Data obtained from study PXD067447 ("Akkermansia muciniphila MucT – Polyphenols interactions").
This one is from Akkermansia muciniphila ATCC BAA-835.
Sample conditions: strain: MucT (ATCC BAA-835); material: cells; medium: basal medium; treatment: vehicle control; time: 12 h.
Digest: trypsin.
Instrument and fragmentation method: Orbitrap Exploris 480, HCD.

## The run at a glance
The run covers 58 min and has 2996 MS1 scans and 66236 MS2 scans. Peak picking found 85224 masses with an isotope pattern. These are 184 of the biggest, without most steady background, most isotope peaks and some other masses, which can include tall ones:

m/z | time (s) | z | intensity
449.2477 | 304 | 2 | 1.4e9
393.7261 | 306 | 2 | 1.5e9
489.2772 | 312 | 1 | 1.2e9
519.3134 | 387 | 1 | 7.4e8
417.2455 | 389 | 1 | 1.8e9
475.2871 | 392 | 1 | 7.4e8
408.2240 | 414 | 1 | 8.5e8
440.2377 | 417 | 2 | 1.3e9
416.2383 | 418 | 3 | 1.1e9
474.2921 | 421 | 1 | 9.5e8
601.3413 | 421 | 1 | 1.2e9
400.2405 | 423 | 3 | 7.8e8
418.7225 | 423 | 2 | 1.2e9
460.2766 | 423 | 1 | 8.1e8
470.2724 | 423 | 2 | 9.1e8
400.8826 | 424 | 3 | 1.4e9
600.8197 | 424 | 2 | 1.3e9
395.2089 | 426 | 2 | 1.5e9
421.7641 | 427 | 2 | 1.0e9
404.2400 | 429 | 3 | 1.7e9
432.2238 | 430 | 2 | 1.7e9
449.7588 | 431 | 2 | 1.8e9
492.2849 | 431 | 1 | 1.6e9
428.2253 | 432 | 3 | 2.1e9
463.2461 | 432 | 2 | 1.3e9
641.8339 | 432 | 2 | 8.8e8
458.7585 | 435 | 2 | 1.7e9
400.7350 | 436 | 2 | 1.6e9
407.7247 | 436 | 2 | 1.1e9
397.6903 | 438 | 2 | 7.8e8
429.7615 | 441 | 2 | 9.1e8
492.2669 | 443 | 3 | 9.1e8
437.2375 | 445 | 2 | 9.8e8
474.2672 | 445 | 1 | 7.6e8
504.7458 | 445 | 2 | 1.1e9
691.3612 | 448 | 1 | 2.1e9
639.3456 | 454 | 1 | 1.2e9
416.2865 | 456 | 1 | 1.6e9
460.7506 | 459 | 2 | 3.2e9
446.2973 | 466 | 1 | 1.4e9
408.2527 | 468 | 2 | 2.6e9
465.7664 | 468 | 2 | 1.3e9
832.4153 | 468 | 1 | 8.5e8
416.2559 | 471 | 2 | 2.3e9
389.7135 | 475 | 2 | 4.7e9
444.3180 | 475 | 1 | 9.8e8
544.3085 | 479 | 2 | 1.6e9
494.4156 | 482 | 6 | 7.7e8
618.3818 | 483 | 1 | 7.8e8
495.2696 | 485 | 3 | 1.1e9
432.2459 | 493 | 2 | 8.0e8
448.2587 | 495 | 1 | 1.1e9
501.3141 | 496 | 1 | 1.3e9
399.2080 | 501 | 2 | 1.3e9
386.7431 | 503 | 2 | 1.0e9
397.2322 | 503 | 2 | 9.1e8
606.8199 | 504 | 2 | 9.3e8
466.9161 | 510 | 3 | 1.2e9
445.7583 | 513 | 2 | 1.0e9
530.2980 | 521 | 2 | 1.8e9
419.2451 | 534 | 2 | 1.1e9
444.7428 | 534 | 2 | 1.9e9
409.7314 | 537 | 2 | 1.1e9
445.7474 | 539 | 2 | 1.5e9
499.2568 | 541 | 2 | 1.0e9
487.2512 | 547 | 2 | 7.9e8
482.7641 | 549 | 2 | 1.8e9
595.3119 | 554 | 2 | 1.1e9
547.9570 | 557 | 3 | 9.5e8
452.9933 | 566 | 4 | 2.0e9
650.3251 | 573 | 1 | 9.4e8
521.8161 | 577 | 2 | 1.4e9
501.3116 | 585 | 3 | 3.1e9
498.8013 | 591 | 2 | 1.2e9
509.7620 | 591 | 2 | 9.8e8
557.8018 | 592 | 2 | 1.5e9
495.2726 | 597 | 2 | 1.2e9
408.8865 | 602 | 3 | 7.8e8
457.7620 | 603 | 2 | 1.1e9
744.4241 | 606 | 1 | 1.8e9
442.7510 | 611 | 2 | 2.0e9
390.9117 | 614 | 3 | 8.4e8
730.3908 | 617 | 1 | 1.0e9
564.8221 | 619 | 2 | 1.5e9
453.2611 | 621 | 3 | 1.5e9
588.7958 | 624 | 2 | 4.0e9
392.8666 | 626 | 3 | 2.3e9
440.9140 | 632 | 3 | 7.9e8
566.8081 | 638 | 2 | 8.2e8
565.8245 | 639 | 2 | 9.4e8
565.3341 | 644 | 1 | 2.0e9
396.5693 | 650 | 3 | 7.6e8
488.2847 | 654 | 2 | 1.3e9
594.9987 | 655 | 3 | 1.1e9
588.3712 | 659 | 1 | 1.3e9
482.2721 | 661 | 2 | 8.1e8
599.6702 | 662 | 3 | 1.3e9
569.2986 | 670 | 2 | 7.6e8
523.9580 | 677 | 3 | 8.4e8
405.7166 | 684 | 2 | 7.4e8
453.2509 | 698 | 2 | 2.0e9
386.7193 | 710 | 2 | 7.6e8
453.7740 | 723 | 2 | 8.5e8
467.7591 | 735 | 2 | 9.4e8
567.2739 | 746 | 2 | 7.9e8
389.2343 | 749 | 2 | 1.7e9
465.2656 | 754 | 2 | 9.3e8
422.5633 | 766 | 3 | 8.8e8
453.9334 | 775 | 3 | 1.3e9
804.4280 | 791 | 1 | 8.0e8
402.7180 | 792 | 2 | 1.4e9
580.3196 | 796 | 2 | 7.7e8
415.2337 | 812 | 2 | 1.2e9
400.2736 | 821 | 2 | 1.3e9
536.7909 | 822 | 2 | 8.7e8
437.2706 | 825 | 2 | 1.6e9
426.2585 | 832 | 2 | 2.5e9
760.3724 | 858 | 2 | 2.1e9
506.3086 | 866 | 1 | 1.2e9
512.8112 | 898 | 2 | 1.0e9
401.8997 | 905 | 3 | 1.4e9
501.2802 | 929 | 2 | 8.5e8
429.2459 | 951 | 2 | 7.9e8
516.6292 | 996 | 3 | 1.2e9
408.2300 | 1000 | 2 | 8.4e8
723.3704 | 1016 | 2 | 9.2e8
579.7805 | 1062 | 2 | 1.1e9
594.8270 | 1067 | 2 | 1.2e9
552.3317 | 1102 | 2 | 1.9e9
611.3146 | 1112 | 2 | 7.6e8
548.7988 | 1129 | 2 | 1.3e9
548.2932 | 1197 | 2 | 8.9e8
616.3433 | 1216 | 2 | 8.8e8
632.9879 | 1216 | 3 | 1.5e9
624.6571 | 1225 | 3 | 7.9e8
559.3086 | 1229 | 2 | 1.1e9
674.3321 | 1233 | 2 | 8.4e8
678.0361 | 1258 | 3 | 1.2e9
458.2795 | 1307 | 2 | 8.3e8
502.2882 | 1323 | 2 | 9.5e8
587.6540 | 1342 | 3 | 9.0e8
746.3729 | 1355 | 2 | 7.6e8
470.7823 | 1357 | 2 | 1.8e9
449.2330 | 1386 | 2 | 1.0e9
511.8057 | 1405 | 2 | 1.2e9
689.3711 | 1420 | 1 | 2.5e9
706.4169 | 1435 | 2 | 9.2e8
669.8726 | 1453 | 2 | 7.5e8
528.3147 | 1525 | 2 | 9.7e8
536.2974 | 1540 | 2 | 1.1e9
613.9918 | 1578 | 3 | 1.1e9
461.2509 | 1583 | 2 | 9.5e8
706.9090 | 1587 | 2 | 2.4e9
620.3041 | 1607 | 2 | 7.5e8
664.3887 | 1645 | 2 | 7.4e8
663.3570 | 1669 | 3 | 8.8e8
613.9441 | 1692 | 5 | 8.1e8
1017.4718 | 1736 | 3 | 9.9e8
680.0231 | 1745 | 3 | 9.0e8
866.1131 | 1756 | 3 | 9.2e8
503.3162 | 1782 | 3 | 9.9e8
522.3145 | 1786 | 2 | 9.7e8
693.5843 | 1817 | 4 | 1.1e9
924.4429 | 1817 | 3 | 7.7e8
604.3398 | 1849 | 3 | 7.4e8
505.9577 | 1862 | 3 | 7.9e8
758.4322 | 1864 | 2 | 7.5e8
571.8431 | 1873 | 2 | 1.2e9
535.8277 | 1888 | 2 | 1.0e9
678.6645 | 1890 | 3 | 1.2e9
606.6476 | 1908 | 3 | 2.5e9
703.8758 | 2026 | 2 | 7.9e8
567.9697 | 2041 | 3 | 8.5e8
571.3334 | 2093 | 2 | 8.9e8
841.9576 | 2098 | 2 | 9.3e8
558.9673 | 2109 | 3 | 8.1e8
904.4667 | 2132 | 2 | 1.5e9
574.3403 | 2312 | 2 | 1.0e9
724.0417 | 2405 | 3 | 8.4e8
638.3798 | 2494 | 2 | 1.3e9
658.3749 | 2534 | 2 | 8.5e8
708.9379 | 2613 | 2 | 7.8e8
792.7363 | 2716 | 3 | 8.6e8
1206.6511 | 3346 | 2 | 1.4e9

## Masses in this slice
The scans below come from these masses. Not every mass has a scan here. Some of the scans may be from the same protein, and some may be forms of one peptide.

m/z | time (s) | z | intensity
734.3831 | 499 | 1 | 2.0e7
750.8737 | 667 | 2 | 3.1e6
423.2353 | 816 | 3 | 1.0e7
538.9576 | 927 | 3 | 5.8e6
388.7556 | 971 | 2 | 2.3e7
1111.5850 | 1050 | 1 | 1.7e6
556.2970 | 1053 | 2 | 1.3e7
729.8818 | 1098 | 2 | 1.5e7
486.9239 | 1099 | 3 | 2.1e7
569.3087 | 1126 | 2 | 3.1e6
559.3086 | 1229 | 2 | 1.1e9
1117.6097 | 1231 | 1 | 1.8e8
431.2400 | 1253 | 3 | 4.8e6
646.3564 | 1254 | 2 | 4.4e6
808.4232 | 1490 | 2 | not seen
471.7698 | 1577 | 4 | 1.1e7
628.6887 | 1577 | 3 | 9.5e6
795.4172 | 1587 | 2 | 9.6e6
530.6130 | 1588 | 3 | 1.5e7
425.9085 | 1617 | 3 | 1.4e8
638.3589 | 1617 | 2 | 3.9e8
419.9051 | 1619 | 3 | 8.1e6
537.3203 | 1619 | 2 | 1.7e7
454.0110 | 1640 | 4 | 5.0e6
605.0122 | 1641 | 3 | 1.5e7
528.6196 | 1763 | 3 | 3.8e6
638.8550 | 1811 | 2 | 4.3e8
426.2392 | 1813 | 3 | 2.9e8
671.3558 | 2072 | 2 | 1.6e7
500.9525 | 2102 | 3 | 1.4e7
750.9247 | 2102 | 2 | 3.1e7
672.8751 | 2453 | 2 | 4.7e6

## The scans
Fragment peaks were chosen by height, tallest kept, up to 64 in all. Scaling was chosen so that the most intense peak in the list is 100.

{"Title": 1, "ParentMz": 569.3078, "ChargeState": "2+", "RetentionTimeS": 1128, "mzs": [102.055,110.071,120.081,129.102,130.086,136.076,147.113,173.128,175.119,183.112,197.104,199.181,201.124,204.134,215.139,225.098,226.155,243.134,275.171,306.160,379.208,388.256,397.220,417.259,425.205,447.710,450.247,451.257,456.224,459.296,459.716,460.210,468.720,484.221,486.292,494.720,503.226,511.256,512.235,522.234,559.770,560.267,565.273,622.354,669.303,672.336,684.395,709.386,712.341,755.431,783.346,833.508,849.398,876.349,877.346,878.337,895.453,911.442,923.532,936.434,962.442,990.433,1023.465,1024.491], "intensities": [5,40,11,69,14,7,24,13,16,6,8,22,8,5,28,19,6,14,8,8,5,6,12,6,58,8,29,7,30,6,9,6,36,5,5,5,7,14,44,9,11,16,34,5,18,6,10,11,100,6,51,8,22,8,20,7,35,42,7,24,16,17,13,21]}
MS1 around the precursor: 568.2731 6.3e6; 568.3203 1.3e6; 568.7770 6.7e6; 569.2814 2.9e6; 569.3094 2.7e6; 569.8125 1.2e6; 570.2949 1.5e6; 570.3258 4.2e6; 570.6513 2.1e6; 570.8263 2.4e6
Identified fragments:
175.12: y1
306.16: y2
522.23: y4
669.30: y5
783.35: y6
911.44: y7
456.22: y7++
447.71: y7-NH3++
226.16: b4-H2O++
199.18: a2
102.06: imm(E)
120.08: imm(F)
Match: LIKNFSEMR
Chance of being right: 99%
Source protein: Signal recognition particle protein (ffh, B2UPS9)

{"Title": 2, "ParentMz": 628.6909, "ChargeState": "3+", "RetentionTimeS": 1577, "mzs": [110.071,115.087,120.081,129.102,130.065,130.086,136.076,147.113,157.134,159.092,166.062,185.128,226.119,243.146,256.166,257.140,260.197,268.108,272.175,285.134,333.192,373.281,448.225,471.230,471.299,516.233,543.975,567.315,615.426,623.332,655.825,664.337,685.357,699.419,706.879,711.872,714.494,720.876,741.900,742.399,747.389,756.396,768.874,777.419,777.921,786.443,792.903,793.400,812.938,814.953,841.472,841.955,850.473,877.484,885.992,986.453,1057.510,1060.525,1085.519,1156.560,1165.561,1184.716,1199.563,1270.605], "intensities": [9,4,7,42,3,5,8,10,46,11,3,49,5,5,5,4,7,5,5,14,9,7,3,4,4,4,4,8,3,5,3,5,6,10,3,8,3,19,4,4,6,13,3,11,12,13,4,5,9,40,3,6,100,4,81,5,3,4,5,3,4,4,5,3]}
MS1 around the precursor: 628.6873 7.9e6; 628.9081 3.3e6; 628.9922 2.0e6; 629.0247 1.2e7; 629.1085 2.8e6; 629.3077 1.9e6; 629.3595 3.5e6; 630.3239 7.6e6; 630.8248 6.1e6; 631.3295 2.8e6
Identified fragments:
147.11: y1
260.20: y2
373.28: y3
615.43: y5
714.49: y6
1184.72: y10
699.42: y12++
786.44: y13++
814.95: y14++
850.47: y15++
567.32: y15+++
885.99: y16++
185.13: b2
256.17: b3
756.40: b14++
812.94: b15++
129.10: y1-H2O
130.09: y1-NH3
841.47: y15-H2O++
841.96: y15-NH3++
877.48: y16-NH3++
747.39: b14-H2O++
157.13: a2
243.15: int(NK)
471.23: int(PLME)
Match: IAAGC(+71.04)GRPLMEVNKLIK
Chance of being right: 90%
Source protein: Signal recognition particle protein (ffh, B2UPS9)

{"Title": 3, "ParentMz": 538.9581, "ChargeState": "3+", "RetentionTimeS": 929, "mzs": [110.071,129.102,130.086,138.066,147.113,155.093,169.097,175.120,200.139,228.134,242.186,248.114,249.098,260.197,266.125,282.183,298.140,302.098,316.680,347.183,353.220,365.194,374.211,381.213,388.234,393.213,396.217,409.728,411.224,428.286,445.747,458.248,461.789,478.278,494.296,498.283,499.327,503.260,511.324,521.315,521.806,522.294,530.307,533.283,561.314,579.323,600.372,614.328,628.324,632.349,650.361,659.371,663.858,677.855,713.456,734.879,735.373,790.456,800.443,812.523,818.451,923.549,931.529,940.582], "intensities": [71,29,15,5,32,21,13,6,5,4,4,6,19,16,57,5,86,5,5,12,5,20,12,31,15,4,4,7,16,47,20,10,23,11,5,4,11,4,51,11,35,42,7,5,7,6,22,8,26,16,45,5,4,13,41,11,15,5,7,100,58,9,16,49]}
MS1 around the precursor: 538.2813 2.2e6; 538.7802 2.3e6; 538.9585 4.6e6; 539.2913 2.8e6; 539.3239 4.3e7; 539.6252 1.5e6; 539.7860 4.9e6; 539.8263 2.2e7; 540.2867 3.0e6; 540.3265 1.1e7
Identified fragments:
147.11: y1
393.21: b8++
498.28: b10++
628.32: b12++
677.86: b13++
734.88: b14++
129.10: y1-H2O
130.09: y1-NH3
533.28: parent-NH3+++
Match: RIAAGCGRPLMEVNK
Chance of being right: 90%
Source protein: Signal recognition particle protein (ffh, B2UPS9)
Probable co-eluting peptide: HQVLTAPAIK, 2+, precursor 539.32. Ions: y2 260.20, b2 266.13, b3 365.19, y4 428.29, b4 478.28, y5 499.33, b5 579.32, y6 600.37, b6 650.36, y7 713.46, y8 812.52, b8 818.45, y9 940.58

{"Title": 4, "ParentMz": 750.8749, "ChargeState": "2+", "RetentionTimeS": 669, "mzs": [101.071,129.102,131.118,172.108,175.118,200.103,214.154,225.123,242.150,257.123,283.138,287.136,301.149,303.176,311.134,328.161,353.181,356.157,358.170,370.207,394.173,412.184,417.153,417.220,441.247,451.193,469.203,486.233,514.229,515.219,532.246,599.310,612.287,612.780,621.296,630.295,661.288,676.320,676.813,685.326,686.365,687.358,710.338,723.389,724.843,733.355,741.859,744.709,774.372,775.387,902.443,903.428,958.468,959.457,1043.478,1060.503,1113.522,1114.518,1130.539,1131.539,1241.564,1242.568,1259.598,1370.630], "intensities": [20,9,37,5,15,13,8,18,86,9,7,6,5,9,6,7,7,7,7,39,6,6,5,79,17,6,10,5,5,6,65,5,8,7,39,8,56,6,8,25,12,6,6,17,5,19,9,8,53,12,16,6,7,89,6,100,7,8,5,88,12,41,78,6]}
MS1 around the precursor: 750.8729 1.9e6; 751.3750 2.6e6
Identified fragments:
175.12: y1
303.18: y2
417.22: y3
532.25: y4
661.29: y5
774.37: y6
959.46: y8
1060.50: y9
1131.54: y10
1259.60: y11
630.30: y11++
242.15: b2
370.21: b3
441.25: b4
599.31: b6
515.22: y4-NH3
1043.48: y9-NH3
1113.52: y10-H2O
1114.52: y10-NH3
1242.57: y11-NH3
621.30: y11-H2O++
1370.63: y12-NH3
685.33: y12-H2O++
225.12: b2-NH3
353.18: b3-NH3
710.34: b7-NH3
214.15: a2
741.86: parent-H2O++
172.11: int(QA-CO)
200.10: int(QA)
257.12: int(QQ)
283.14: int(QAT-H2O)
287.14: int(TGQ)
301.15: int(QAT)
328.16: int(QQA)
358.17: int(QATG)
101.07: imm(Q)
Match: LQQATGQLEN(+0.98)NQR
Chance of being right: 95%
Source protein: Large ribosomal subunit protein uL29 (rpmC, B2UMT1)

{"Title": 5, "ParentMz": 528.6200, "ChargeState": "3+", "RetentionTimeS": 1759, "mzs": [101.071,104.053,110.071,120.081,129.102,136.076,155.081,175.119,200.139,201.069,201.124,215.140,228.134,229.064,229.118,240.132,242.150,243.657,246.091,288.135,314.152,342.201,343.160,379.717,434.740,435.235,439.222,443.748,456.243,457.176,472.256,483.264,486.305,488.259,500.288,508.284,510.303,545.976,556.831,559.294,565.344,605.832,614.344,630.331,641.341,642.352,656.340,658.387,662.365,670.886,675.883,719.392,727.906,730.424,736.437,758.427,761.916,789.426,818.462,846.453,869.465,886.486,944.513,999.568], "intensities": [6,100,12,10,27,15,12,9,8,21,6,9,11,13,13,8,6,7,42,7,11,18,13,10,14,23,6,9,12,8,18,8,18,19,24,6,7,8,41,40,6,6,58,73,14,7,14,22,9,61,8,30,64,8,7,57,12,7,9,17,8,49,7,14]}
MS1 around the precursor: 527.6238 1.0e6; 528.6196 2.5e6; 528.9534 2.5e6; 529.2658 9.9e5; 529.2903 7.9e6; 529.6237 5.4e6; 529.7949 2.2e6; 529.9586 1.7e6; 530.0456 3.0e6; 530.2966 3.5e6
Identified fragments:
658.39: y8
789.43: y9
846.45: y10
472.26: y11++
605.83: y14++
641.34: b7
129.10: y1-H2O
104.05: imm(M)
Match: GGKMPGLPGMGGGLGGLK
Chance of being right: 90%
Source protein: Signal recognition particle protein (ffh, B2UPS9)

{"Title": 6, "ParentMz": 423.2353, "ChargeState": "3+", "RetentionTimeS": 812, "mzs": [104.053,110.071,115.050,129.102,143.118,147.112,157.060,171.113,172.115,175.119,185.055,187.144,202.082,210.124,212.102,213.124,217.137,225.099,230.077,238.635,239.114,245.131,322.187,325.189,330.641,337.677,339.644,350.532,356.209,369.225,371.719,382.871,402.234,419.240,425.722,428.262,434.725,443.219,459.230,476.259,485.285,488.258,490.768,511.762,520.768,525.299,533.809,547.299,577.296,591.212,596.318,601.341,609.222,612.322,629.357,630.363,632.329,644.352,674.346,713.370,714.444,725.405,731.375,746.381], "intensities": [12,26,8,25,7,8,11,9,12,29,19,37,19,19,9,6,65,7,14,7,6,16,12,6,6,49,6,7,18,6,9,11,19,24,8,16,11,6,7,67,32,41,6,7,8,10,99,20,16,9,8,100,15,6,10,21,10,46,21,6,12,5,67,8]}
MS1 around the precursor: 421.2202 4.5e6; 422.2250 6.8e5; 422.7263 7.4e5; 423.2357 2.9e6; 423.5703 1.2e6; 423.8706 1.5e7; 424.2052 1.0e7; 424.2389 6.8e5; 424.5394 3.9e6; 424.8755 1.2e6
Identified fragments:
175.12: y1
629.36: y5
371.72: y6++
428.26: y7++
485.29: y8++
533.81: y9++
356.21: y9+++
202.08: b2
547.30: b10++
612.32: y5-NH3
725.41: y6-NH3
525.30: y9-NH3++
185.06: b2-NH3
325.19: int(PNL)
Match: SNPNLLNPSRR
Chance of being right: 99%
Source protein: Signal recognition particle protein (ffh, B2UPS9)

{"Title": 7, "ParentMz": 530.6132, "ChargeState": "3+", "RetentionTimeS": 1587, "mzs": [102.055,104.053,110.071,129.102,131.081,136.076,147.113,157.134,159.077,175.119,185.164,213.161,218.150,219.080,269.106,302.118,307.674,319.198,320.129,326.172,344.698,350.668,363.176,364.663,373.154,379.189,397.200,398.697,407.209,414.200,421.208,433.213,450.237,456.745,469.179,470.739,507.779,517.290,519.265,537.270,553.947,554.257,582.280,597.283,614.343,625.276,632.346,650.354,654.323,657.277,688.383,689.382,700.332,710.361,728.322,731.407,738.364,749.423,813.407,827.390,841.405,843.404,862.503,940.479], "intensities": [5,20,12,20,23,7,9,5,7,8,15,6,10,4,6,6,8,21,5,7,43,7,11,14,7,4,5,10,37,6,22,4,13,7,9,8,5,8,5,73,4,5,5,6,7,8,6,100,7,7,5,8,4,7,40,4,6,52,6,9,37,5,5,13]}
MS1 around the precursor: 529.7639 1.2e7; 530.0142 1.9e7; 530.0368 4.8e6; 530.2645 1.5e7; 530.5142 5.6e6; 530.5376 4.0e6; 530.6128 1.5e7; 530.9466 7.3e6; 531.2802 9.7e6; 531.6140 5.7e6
Identified fragments:
147.11: y1
218.15: y2
319.20: y3
450.24: y4
537.27: y5
650.35: y6
749.42: y7
862.50: y8
397.20: b3
657.28: b5
728.32: b6
364.66: b6++
841.41: b7
421.21: b7++
940.48: b8
470.74: b8++
129.10: y1-H2O
433.21: y4-NH3
519.27: y5-H2O
632.35: y6-H2O
731.41: y7-H2O
379.19: b3-H2O
700.33: a6
813.41: a7
185.16: int(IV-CO)
213.16: int(IV)
219.08: int(SM)
269.11: int(HM)
302.12: int(SMT-H2O)
320.13: int(SMT)
102.06: imm(E)
104.05: imm(M)
110.07: imm(H)
Match: MKHMEAIVLSMTAK
Chance of being right: 99%
Source protein: Signal recognition particle protein (ffh, B2UPS9)

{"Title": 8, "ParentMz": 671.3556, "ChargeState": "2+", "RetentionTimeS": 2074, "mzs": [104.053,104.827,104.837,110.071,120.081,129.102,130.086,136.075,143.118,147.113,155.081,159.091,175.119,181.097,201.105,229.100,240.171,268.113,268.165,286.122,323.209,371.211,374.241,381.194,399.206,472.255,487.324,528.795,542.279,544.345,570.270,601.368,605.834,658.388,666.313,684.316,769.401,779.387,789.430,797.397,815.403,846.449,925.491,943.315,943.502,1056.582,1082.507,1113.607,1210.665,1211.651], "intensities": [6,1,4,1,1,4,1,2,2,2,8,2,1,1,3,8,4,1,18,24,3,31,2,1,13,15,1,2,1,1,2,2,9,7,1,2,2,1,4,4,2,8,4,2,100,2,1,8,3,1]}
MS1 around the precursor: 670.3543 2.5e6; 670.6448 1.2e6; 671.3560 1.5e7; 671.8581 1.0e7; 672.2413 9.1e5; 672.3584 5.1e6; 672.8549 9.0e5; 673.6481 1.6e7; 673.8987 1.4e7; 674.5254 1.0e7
Against scan 5, this peptide measures about 242.14 Da lighter. Shared peaks include scan 5's y8, y9, y10, y11++ and y14++. Moved by the same mass: scan 5's b7 to 399.21 (b4 here).
Identified fragments:
147.11: y1
374.24: y4
487.32: y5
544.35: y6
601.37: y7
658.39: y8
789.43: y9
846.45: y10
943.50: y11
472.26: y11++
1056.58: y12
528.80: y12++
1113.61: y13
1210.67: y14
605.83: y14++
229.10: b2
286.12: b3
399.21: b4
684.32: b7
1082.51: b13
129.10: y1-H2O
130.09: y1-NH3
268.11: b3-H2O
381.19: b4-H2O
666.31: b7-H2O
201.11: a2
371.21: a4
155.08: int(PG)
268.17: int(PGL)
104.05: imm(M)
Match: MPGLPGMGGGLGGLK
Chance of being right: 99%
Source protein: Signal recognition particle protein (ffh, B2UPS9)

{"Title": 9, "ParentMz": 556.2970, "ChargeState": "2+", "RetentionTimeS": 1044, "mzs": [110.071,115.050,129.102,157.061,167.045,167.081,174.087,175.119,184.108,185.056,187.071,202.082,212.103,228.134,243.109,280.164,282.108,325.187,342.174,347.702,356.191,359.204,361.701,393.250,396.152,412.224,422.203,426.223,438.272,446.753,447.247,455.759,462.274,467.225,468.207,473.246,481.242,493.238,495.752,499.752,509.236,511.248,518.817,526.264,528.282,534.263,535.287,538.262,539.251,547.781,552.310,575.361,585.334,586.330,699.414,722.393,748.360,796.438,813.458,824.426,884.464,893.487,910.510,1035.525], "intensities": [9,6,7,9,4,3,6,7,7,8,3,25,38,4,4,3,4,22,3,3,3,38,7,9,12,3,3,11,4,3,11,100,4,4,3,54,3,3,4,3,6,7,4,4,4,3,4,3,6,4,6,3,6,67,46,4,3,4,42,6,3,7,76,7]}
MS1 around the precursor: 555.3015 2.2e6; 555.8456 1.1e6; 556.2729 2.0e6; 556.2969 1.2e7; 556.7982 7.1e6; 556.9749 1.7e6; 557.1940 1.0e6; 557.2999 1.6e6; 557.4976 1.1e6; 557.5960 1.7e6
Relative to scan 6, the neutral mass is about 156.10 Da lighter. Recurring here: that scan's b2 and y1. Shifted by that mass, divided by the ion's charge: scan 6's y5 to 473.25 (y4 here), y9++ to 455.76 (y8++ here).
Identified fragments:
175.12: y1
359.20: y3
473.25: y4
586.33: y5
699.41: y6
813.46: y7
910.51: y8
455.76: y8++
202.08: b2
526.26: b5
342.17: y3-NH3
796.44: y7-NH3
893.49: y8-NH3
446.75: y8-H2O++
447.25: y8-NH3++
185.06: b2-NH3
282.11: b3-NH3
396.15: b4-NH3
509.24: b5-NH3
174.09: a2
547.78: parent-NH3++
184.11: int(NP-CO)
212.10: int(NP)
228.13: int(NL)
325.19: int(PNL)
438.27: int(PNLL)
552.31: int(PNLLN)
Match: SNPNLLNPSR
Chance of being right: 99%
Source protein: Signal recognition particle protein (ffh, B2UPS9)

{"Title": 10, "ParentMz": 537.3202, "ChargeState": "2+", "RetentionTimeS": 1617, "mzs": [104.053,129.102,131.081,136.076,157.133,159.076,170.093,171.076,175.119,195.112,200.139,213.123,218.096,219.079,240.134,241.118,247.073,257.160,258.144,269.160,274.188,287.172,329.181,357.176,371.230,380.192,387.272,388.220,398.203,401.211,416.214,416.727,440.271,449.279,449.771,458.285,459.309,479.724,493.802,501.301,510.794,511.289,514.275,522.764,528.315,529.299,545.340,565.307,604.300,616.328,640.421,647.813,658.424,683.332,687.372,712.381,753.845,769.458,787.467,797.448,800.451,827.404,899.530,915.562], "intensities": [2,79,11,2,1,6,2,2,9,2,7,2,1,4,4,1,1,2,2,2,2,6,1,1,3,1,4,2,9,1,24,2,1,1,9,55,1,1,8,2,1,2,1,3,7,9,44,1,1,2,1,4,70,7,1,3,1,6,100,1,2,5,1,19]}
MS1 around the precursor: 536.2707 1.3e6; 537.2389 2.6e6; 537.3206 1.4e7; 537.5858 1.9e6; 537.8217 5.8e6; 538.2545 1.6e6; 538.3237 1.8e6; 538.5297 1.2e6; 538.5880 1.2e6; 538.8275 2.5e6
Identified fragments:
175.12: y1
274.19: y2
387.27: y3
545.34: y5
658.42: y6
787.47: y7
915.56: y8
458.29: y8++
493.80: y9++
159.08: b2
287.17: b3
416.21: b4
529.30: b5
616.33: b6
687.37: b7
800.45: b8
257.16: y2-NH3
769.46: y7-H2O
449.28: y8-H2O++
449.77: y8-NH3++
269.16: b3-H2O
398.20: b4-H2O
511.29: b5-H2O
131.08: a2
388.22: a4
501.30: a5
528.32: parent-H2O++
200.14: int(AK)
240.13: int(KE-H2O)
258.14: int(KE)
329.18: int(AKE)
371.23: int(KEL)
Match: SAKELSALVR
Chance of being right: 99%
Source protein: Large ribosomal subunit protein uL29 (rpmC, B2UMT1)

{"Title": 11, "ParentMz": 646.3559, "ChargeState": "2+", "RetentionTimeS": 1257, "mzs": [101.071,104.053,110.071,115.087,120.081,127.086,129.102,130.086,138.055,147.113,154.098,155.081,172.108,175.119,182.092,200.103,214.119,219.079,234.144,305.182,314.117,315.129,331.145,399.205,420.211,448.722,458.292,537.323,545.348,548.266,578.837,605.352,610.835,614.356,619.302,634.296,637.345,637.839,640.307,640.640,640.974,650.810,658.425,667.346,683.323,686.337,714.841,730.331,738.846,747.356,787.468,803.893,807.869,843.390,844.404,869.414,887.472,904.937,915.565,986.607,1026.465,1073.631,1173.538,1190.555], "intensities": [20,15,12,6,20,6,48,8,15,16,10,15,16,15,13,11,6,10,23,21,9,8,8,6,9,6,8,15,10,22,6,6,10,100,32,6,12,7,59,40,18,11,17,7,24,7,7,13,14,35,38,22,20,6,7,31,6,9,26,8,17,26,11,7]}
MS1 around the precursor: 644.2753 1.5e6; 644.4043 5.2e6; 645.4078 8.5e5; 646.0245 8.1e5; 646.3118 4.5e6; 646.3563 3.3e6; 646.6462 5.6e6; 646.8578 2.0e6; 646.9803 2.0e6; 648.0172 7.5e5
Compared with scan 10, the neutral mass is about 218.07 Da heavier. Shared peaks include that scan's y1, y5, y6, y7, y8 and y8++. Shifted by that mass: scan 10's b4 to 634.30 (b6 here), b5 to 747.36 (b7 here).
Identified fragments:
175.12: y1
545.35: y5
658.43: y6
787.47: y7
915.57: y8
458.29: y8++
986.61: y9
1073.63: y10
537.32: y10++
610.84: y11++
219.08: b2
634.30: b6
747.36: b7
578.84: y11-CH4SO++
155.08: b2-CH4SO
730.33: b7-NH3
614.36: parent-CH4SO++
637.35: parent-H2O++
637.84: parent-NH3++
104.05: imm(M)
Match: AM(+15.99)SAKELSALVR
Chance of being right: 99%
Source protein: Large ribosomal subunit protein uL29 (rpmC, B2UMT1)
Probable co-eluting peptide: QAMLQARDEFQAGADASK, 3+, precursor 646.31. Ions: y1 147.11, b2 200.10, y2 234.14, y3 305.18, b3 331.15, y4 420.21, y6 548.27, y7 619.30

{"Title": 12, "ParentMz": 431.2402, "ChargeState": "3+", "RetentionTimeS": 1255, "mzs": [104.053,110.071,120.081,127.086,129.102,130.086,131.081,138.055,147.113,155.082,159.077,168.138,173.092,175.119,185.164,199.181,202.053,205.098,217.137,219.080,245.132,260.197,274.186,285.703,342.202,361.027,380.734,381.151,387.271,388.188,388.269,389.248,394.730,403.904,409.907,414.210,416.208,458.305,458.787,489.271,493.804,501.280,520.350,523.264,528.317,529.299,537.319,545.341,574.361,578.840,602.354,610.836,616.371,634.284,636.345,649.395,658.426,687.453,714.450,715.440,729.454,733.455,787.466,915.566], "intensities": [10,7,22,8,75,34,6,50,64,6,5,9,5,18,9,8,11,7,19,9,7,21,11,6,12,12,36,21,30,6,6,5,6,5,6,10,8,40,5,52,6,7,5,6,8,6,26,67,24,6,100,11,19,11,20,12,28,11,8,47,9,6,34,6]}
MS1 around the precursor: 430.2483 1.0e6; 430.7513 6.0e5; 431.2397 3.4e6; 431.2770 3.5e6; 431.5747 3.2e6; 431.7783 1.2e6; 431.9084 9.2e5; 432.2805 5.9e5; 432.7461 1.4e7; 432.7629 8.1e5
The same neutral mass as scan 11, in a different charge state and at about the same time. The peaks in common include scan 11's b6, y1, y5, y6, y7, y8, y10++ and y11++.
Identified fragments:
175.12: y1
274.19: y2
387.27: y3
458.31: y4
545.34: y5
658.43: y6
787.47: y7
915.57: y8
493.80: y9++
537.32: y10++
610.84: y11++
219.08: b2
634.28: b6
528.32: y5-NH3
578.84: y11-CH4SO++
155.08: b2-CH4SO
409.91: parent-CH4SO+++
104.05: imm(M)
Match: AM(+15.99)SAKELSALVR
Chance of being right: 99%
Source protein: Large ribosomal subunit protein uL29 (rpmC, B2UMT1)

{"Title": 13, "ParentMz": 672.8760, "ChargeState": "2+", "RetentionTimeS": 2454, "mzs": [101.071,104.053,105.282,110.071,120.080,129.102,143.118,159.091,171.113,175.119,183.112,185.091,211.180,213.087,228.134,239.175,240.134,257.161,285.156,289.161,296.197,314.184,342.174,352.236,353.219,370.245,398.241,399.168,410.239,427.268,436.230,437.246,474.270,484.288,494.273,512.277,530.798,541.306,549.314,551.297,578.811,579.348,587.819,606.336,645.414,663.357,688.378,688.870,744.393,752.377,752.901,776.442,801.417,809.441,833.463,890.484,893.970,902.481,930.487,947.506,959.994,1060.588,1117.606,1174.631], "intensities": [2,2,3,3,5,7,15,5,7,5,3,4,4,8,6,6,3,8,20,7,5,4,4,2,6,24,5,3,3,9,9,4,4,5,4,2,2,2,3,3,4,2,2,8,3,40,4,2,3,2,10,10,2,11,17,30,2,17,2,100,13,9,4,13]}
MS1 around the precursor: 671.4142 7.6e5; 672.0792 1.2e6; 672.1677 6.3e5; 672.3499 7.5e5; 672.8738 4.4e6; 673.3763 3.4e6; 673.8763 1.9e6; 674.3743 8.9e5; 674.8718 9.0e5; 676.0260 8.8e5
Identified fragments:
175.12: y1
289.16: y3
436.23: y4
549.31: y5
606.34: y6
663.36: y7
776.44: y8
833.46: y9
890.48: y10
947.51: y11
1060.59: y12
530.80: y12++
1117.61: y13
1174.63: y14
587.82: y14++
171.11: b2
228.13: b3
285.16: b4
398.24: b5
930.49: y11-NH3
437.25: b6-H2O
494.27: b7-H2O
551.30: b8-H2O
143.12: a2
257.16: a4
370.25: a5
120.08: imm(F)
Match: GLGGLGGGLGGLFGGR
Chance of being right: 99%
Source protein: Signal recognition particle protein (ffh, B2UPS9)

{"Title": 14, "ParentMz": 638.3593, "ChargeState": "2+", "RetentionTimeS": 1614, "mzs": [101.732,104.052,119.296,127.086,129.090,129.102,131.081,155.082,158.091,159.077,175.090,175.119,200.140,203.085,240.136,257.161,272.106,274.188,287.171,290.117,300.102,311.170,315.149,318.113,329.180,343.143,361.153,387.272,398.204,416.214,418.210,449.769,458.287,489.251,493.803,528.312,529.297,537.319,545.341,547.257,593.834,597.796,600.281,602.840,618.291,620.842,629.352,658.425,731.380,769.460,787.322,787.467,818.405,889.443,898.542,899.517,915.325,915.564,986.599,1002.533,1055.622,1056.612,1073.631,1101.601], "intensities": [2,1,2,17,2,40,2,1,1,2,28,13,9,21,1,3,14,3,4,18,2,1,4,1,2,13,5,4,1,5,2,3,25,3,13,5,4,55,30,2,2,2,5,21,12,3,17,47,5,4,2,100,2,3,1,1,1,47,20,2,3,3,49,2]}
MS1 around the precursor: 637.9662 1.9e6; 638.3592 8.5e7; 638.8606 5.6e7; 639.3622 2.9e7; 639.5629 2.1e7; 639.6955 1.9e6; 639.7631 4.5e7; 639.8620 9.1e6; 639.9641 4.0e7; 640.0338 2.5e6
Against scan 11, this peptide measures about 15.99 Da lighter. Shared peaks include that scan's y5, y6, y7, y8, y8++, y9, y10 and y10++. Shifted by that mass, divided by the ion's charge: scan 11's b2 to 203.09, b6 to 618.29, b7 to 731.38, y11++ to 602.84.
Identified fragments:
175.12: y1
274.19: y2
387.27: y3
545.34: y5
658.43: y6
787.47: y7
915.56: y8
458.29: y8++
986.60: y9
493.80: y9++
1073.63: y10
537.32: y10++
602.84: y11++
203.09: b2
290.12: b3
361.15: b4
489.25: b5
618.29: b6
731.38: b7
818.41: b8
889.44: b9
1002.53: b10
1101.60: b11
158.09: y1-NH3
257.16: y2-NH3
528.31: y5-NH3
769.46: y7-H2O
898.54: y8-NH3
449.77: y8-NH3++
1055.62: y10-H2O
1056.61: y10-NH3
593.83: y11-H2O++
272.11: b3-H2O
343.14: b4-H2O
600.28: b6-H2O
175.09: a2
629.35: parent-H2O++
131.08: int(SA-CO)
159.08: int(SA)
200.14: int(AK)
287.17: int(SAK)
311.17: int(AKE-H2O)
329.18: int(AKE)
416.21: int(SAKE)
418.21: int(MSAK)
104.05: imm(M)
Match: AMSAKELSALVR
Chance of being right: 99%
Source protein: Large ribosomal subunit protein uL29 (rpmC, B2UMT1)

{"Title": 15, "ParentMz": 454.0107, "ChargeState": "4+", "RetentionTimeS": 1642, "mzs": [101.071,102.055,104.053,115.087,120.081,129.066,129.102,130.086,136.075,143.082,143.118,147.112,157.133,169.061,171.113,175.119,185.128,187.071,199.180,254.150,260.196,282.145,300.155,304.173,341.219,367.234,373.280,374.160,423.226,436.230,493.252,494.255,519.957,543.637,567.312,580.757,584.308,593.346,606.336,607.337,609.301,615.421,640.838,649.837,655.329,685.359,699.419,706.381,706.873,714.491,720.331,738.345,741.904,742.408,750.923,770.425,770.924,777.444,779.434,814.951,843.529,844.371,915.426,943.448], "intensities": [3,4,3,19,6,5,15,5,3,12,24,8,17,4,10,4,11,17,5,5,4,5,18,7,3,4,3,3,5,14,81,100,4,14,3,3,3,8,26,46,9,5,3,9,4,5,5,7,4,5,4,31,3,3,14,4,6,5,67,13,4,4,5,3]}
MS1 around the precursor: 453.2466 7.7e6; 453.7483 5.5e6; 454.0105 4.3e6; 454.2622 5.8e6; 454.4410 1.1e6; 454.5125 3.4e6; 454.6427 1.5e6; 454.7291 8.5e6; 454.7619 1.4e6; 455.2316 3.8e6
Compared with scan 2, the neutral mass is about 71.04 Da lighter. The peaks in common include scan 2's b2, y1, y2, y3, y5, y6 and y12++. Shifted by that mass, divided by the ion's charge: that scan's y13++ to 750.92, y14++ to 779.43, y15++ to 814.95, y15+++ to 543.64.
Identified fragments:
147.11: y1
260.20: y2
373.28: y3
615.42: y5
714.49: y6
843.53: y7
699.42: y12++
750.92: y13++
779.43: y14++
519.96: y14+++
814.95: y15++
543.64: y15+++
567.31: y16+++
185.13: b2
129.10: y1-H2O
130.09: y1-NH3
742.41: y13-NH3++
770.43: y14-H2O++
770.92: y14-NH3++
157.13: a2
374.16: int(GCGR)
102.06: imm(E)
104.05: imm(M)
Match: IAAGCGRPLMEVNKLIK
Chance of being right: 99%
Source protein: Signal recognition particle protein (ffh, B2UPS9)
Probable co-eluting peptide: AVEWFEK, 2+, precursor 454.73. Ions: b2 171.11, b3 300.16, y3 423.23, y4 609.30, y5 738.35

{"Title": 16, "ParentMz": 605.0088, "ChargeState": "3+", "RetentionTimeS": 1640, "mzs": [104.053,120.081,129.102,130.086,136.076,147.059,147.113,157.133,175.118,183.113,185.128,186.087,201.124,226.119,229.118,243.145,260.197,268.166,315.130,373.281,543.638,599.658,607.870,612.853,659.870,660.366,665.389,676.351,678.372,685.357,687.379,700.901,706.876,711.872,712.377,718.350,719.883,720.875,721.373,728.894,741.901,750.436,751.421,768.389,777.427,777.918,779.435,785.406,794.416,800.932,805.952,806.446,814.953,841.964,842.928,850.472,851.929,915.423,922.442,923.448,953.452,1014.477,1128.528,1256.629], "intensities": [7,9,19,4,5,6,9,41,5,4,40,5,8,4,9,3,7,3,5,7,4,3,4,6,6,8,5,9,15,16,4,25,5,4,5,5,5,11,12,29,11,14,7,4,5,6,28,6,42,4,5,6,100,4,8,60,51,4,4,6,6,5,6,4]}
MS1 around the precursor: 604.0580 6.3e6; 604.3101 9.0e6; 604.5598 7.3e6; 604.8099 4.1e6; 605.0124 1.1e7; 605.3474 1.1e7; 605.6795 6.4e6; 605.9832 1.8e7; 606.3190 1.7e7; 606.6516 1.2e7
The same neutral mass as scan 15, at another charge and at about the same time. The peaks in common include that scan's b2, y1, y2, y3, y14++, y15++ and y15+++.
Identified fragments:
147.11: y1
260.20: y2
373.28: y3
779.44: y14++
814.95: y15++
543.64: y15+++
850.47: y16++
185.13: b2
720.88: b14++
129.10: y1-H2O
130.09: y1-NH3
805.95: y15-H2O++
806.45: y15-NH3++
841.96: y16-NH3++
711.87: b14-H2O++
157.13: a2
201.12: int(EV-CO)
229.12: int(EV)
243.15: int(NK)
104.05: imm(M)
712.38: b14-H2O++ isotope
721.37: b14++ isotope
Match: IAAGCGRPLMEVNKLIK
Chance of being right: 90%
Source protein: Signal recognition particle protein (ffh, B2UPS9)

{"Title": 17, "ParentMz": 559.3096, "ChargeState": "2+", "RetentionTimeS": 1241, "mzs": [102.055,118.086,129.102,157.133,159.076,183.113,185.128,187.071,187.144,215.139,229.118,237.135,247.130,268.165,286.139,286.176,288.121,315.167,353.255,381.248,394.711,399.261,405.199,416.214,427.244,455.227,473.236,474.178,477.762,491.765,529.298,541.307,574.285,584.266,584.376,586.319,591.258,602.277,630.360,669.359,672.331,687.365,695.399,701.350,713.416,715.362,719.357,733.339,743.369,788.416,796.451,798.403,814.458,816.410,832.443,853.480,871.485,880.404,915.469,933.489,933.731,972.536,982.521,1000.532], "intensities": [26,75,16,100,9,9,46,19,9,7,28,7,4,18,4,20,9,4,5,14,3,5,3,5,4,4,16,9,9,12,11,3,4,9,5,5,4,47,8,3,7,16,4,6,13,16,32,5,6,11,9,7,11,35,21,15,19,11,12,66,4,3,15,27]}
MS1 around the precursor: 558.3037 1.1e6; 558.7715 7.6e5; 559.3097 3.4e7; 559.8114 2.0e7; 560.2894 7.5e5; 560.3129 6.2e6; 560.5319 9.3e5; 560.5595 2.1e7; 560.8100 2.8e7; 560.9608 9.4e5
Identified fragments:
118.09: y1
247.13: y2
405.20: y4
591.26: y6
719.36: y7
832.44: y8
933.49: y9
185.13: b2
286.18: b3
399.26: b4
584.38: b6
713.42: b7
814.46: b8
871.49: b9
1000.53: b10
229.12: y2-H2O
286.14: y3-H2O
701.35: y7-H2O
915.47: y9-H2O
268.17: b3-H2O
381.25: b4-H2O
695.40: b7-H2O
796.45: b8-H2O
853.48: b9-H2O
427.24: b9-H2O++
982.52: b10-H2O
491.77: b10-H2O++
157.13: a2
972.54: a10
159.08: int(TG)
187.07: int(GE)
187.14: int(LT-CO)
215.14: int(LT)
288.12: int(GET)
315.17: int(KGE)
416.21: int(KGET)
102.06: imm(E)
Match: ALTIKGETGEV
Chance of being right: 99%
Source protein: Large ribosomal subunit protein uL29 (rpmC, B2UMT1)

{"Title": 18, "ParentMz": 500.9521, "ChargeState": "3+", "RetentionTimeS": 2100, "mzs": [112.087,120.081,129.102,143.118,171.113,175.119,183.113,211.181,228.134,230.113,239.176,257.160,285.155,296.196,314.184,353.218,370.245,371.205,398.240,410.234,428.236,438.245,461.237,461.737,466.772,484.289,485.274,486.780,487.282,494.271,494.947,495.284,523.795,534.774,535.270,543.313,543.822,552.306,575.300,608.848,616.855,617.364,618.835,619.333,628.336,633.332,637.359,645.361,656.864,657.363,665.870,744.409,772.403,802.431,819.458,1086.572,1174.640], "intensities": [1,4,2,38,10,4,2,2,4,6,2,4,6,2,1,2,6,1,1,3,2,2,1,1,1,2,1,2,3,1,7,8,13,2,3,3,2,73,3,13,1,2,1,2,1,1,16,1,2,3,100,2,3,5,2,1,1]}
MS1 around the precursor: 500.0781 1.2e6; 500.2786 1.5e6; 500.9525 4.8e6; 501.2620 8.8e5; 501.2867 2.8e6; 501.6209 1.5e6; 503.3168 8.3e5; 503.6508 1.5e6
Against scan 13, the neutral mass is about 156.10 Da heavier. Shared peaks include that scan's b2, b3, b4, b5 and y1. Moved by the same mass, divided by the ion's charge: that scan's y7 to 819.46 (y8 here), y12++ to 608.85 (y13++ here), y14++ to 665.87 (y15++ here).
Identified fragments:
175.12: y1
819.46: y8
410.23: y8++
466.77: y9++
495.28: y10++
523.80: y11++
552.31: y12++
608.85: y13++
637.36: y14++
665.87: y15++
171.11: b2
228.13: b3
285.16: b4
398.24: b5
428.24: y4-NH3
575.30: y5-NH3
802.43: y8-NH3
1086.57: y12-NH3
657.36: y15-NH3++
494.27: b7-H2O
143.12: a2
257.16: a4
370.25: a5
494.95: parent-H2O+++
112.09: imm(R-NH3)
120.08: imm(F)
Match: GLGGLGGGLGGLFGGRR
Chance of being right: 99%
Source protein: Signal recognition particle protein (ffh, B2UPS9)

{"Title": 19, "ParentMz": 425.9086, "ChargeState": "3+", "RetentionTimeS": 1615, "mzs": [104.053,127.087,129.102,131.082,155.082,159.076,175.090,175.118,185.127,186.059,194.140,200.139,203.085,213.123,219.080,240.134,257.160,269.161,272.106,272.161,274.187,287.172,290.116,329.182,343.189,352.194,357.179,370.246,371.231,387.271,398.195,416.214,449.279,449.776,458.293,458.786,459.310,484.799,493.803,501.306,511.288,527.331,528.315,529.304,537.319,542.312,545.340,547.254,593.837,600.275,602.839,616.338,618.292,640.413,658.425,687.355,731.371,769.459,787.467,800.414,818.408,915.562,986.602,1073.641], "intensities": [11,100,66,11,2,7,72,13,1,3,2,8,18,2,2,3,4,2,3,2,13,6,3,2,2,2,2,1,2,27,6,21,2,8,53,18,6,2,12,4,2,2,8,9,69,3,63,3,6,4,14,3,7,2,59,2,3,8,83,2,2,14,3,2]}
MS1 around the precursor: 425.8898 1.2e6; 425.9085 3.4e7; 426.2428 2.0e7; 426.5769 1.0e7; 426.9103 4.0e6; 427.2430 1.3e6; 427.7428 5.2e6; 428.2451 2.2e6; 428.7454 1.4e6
Same neutral mass as scan 14, in a different charge state and at about the same time. Shared peaks include that scan's y6, y7, y8, y9, y9++, y10, y10++ and y11++.
Identified fragments:
175.12: y1
274.19: y2
387.27: y3
194.14: y3++
545.34: y5
658.43: y6
787.47: y7
915.56: y8
986.60: y9
493.80: y9++
1073.64: y10
537.32: y10++
602.84: y11++
203.09: b2
290.12: b3
618.29: b6
731.37: b7
818.41: b8
257.16: y2-NH3
370.25: y3-NH3
527.33: y5-H2O
528.32: y5-NH3
640.41: y6-H2O
769.46: y7-H2O
449.28: y8-H2O++
449.78: y8-NH3++
484.80: y9-H2O++
593.84: y11-H2O++
272.11: b3-H2O
600.28: b6-H2O
175.09: a2
131.08: int(SA-CO)
159.08: int(SA)
185.13: int(AL)
200.14: int(AK)
219.08: int(MS)
269.16: int(SAK-H2O)
272.16: int(LSA)
287.17: int(SAK)
329.18: int(AKE)
371.23: int(KEL)
416.21: int(SAKE)
104.05: imm(M)
Match: AMSAKELSALVR
Chance of being right: 99%
Source protein: Large ribosomal subunit protein uL29 (rpmC, B2UMT1)

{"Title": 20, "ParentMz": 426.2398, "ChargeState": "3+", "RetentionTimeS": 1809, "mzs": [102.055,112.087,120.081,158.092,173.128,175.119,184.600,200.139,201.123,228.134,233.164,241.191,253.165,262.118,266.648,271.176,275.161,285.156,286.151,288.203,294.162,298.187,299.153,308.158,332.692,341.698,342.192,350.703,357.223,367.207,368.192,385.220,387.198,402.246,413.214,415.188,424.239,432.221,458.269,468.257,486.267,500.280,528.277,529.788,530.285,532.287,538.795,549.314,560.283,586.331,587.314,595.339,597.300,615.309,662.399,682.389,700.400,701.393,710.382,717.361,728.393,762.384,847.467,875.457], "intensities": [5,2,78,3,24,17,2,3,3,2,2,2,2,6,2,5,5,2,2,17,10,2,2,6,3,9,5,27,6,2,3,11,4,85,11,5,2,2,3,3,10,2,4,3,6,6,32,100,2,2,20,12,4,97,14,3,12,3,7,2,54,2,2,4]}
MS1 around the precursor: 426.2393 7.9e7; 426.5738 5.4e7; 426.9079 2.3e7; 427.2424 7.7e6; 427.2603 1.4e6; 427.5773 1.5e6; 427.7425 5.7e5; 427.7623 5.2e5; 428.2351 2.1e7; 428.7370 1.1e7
Identified fragments:
175.12: y1
288.20: y2
402.25: y3
549.31: y4
275.16: y4++
662.40: y5
538.80: y8++
595.34: y9++
201.12: b2
357.22: b3
486.27: b4
615.31: b5
308.16: b5++
728.39: b6
875.46: b7
158.09: y1-NH3
271.18: y2-NH3
385.22: y3-NH3
532.29: y4-NH3
266.65: y4-NH3++
529.79: y8-H2O++
530.29: y8-NH3++
586.33: y9-H2O++
468.26: b4-H2O
597.30: b5-H2O
299.15: b5-H2O++
710.38: b6-H2O
173.13: a2
458.27: a4
587.31: a5
700.40: a6
847.47: a7
200.14: int(NL-CO)
228.13: int(NL)
262.12: int(FN)
286.15: int(RE)
528.28: int(LREE)
102.06: imm(E)
112.09: imm(R-NH3)
120.08: imm(F)
Match: SLREELFNLR
Chance of being right: 99%
Source protein: Large ribosomal subunit protein uL29 (rpmC, B2UMT1)

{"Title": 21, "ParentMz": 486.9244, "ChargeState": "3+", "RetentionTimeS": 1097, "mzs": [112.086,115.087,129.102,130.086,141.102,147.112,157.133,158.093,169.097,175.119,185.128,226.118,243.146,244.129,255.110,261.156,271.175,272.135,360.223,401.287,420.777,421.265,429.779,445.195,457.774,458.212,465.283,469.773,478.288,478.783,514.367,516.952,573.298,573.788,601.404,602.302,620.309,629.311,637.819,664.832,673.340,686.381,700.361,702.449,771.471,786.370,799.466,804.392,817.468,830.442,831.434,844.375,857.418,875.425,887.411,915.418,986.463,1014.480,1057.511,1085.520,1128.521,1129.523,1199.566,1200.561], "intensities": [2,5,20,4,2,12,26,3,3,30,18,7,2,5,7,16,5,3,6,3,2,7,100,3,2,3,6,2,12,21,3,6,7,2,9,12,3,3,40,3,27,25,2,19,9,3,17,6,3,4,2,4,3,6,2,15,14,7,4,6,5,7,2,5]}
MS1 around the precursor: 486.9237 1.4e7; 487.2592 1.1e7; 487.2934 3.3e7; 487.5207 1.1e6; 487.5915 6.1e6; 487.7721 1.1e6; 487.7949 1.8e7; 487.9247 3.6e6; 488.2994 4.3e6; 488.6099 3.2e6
Relative to scan 16, this peptide measures about 354.25 Da lighter. Recurring here: that scan's b2 and y1. Shifted by that mass, divided by the ion's charge: scan 16's y14++ to 602.30 (y11++ here), y15++ to 637.82 (y12++ here), y16++ to 673.34 (y13++ here).
Identified fragments:
147.11: y1
261.16: y2
360.22: y3
620.31: y5
830.44: y7
573.79: y10++
602.30: y11++
637.82: y12++
673.34: y13++
185.13: b2
629.31: b7
129.10: y1-H2O
130.09: y1-NH3
243.15: y2-H2O
244.13: y2-NH3
664.83: y13-NH3++
157.13: a2
112.09: imm(R-NH3)
Match: IAAGCGRPLMEVNK
Chance of being right: 99%
Source protein: Signal recognition particle protein (ffh, B2UPS9)
Probable co-eluting peptide: DRTSLLIR, 2+, precursor 487.29. Ions: y1 175.12, b2 272.14, y3 401.29, y4 514.37, b5 573.30, y5 601.40, b6 686.38, y6 702.45, b7 799.47

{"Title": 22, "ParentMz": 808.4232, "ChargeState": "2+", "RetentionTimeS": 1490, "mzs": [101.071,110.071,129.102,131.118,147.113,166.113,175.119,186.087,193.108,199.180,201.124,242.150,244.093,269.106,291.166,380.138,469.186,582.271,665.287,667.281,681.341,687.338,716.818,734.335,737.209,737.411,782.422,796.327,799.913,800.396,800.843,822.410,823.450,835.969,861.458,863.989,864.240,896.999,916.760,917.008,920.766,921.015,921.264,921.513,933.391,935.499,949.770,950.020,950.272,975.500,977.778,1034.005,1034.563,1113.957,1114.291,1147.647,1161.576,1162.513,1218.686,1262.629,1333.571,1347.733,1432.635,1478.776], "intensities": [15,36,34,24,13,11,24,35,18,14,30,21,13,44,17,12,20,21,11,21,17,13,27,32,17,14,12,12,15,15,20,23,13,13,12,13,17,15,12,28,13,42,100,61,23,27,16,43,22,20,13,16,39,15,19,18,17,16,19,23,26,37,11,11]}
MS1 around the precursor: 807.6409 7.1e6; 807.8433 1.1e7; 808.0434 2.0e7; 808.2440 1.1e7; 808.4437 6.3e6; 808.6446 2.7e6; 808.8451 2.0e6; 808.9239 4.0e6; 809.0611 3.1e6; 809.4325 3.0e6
Identified fragments:
175.12: y1
822.41: y7
935.50: y8
1034.56: y9
1147.65: y10
1218.69: y11
1347.73: y12
1478.78: y13
269.11: b2
469.19: b4
582.27: b5
681.34: b6
380.14: b3-H2O
799.91: parent-NH3++
110.07: imm(H)
Match: HMEAIVLSMTAKER
Chance of being right: 99%
Source protein: Signal recognition particle protein (ffh, B2UPS9)

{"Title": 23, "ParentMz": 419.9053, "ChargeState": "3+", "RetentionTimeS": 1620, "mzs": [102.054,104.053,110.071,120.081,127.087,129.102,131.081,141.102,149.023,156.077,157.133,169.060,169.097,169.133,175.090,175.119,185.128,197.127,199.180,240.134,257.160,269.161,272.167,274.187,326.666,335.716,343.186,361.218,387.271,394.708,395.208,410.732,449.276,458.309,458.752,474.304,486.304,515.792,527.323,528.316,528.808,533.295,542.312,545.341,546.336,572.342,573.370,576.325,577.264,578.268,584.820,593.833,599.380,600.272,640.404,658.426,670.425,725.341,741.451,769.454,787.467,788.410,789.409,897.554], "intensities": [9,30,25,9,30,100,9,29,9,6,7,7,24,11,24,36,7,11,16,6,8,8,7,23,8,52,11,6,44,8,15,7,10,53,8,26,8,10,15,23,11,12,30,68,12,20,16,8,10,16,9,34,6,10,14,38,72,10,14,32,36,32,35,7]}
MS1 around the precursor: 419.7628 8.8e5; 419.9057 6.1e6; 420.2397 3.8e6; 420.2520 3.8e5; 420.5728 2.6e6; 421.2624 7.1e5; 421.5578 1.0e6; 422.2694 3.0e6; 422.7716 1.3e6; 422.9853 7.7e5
Compared with scan 19, the neutral mass is about 18.01 Da lighter. Shared peaks include scan 19's y1, y2, y3, y5 and y6. Shifted by that mass, divided by the ion's charge: that scan's b6 to 600.27, y7 to 769.45, y8 to 897.55, y10++ to 528.32, y11++ to 593.83.
Identified fragments:
175.12: y1
274.19: y2
387.27: y3
458.31: y4
545.34: y5
658.43: y6
769.45: y7
897.55: y8
449.28: y8++
528.32: y10++
593.83: y11++
600.27: b6
257.16: y2-NH3
527.32: y5-H2O
584.82: y11-H2O++
533.30: b11-H2O++
175.09: a2
104.05: imm(M)
Match: AMSAKE(-18.01)LSALVR
Chance of being right: 60%
Alternative assignments: AMS(-18.01)AKELSALVR (prob. 25%)
Source protein: Large ribosomal subunit protein uL29 (rpmC, B2UMT1)

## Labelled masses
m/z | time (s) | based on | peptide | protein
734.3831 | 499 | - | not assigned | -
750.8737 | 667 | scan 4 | LQQATGQLEN(+0.98)NQR | rpmC
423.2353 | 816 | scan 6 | SNPNLLNPSRR | ffh
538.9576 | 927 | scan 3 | RIAAGCGRPLMEVNK | ffh
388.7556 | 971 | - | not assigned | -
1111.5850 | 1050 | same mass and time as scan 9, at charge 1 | SNPNLLNPSR | ffh
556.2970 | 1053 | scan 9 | SNPNLLNPSR | ffh
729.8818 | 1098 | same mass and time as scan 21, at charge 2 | IAAGCGRPLMEVNK | ffh
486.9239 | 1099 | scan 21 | IAAGCGRPLMEVNK | ffh
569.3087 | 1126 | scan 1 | LIKNFSEMR | ffh
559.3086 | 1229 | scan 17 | ALTIKGETGEV | rpmC
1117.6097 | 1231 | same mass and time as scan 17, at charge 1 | ALTIKGETGEV | rpmC
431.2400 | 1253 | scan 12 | AM(+15.99)SAKELSALVR | rpmC
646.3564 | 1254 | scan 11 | AM(+15.99)SAKELSALVR | rpmC
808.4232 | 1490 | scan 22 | HMEAIVLSMTAKER | ffh
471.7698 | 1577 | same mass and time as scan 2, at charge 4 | IAAGC(+71.04)GRPLMEVNKLIK | ffh
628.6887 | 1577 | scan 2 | IAAGC(+71.04)GRPLMEVNKLIK | ffh
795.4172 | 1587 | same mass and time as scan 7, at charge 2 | MKHMEAIVLSMTAK | ffh
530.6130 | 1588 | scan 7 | MKHMEAIVLSMTAK | ffh
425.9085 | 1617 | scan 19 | AMSAKELSALVR | rpmC
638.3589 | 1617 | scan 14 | AMSAKELSALVR | rpmC
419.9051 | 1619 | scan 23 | AMSAKE(-18.01)LSALVR (site uncertain) | rpmC
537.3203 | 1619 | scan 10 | SAKELSALVR | rpmC
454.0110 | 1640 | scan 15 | IAAGCGRPLMEVNKLIK | ffh
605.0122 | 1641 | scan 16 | IAAGCGRPLMEVNKLIK | ffh
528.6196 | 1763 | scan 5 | GGKMPGLPGMGGGLGGLK | ffh
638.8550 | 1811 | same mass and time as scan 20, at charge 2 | SLREELFNLR | rpmC
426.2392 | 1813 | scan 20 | SLREELFNLR | rpmC
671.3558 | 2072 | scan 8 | MPGLPGMGGGLGGLK | ffh
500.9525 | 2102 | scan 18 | GLGGLGGGLGGLFGGRR | ffh
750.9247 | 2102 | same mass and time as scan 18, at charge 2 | GLGGLGGGLGGLFGGRR | ffh
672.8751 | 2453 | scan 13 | GLGGLGGGLGGLFGGR | ffh

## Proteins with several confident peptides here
- Scans 1, 2, 3, 5, 6, 7, 8, 9, 13, 15, 16, 18, 21 and 22: 12 peptides of Signal recognition particle protein (ffh, B2UPS9). These scans cover residues 371-397, 399-422 and 445-479 of its 479 residues.
- Scans 4, 10, 11, 12, 14, 17, 19, 20 and 23: 5 peptides of Large ribosomal subunit protein uL29 (rpmC, B2UMT1). These scans cover residues 12-46 and 57-67 of its 67 residues.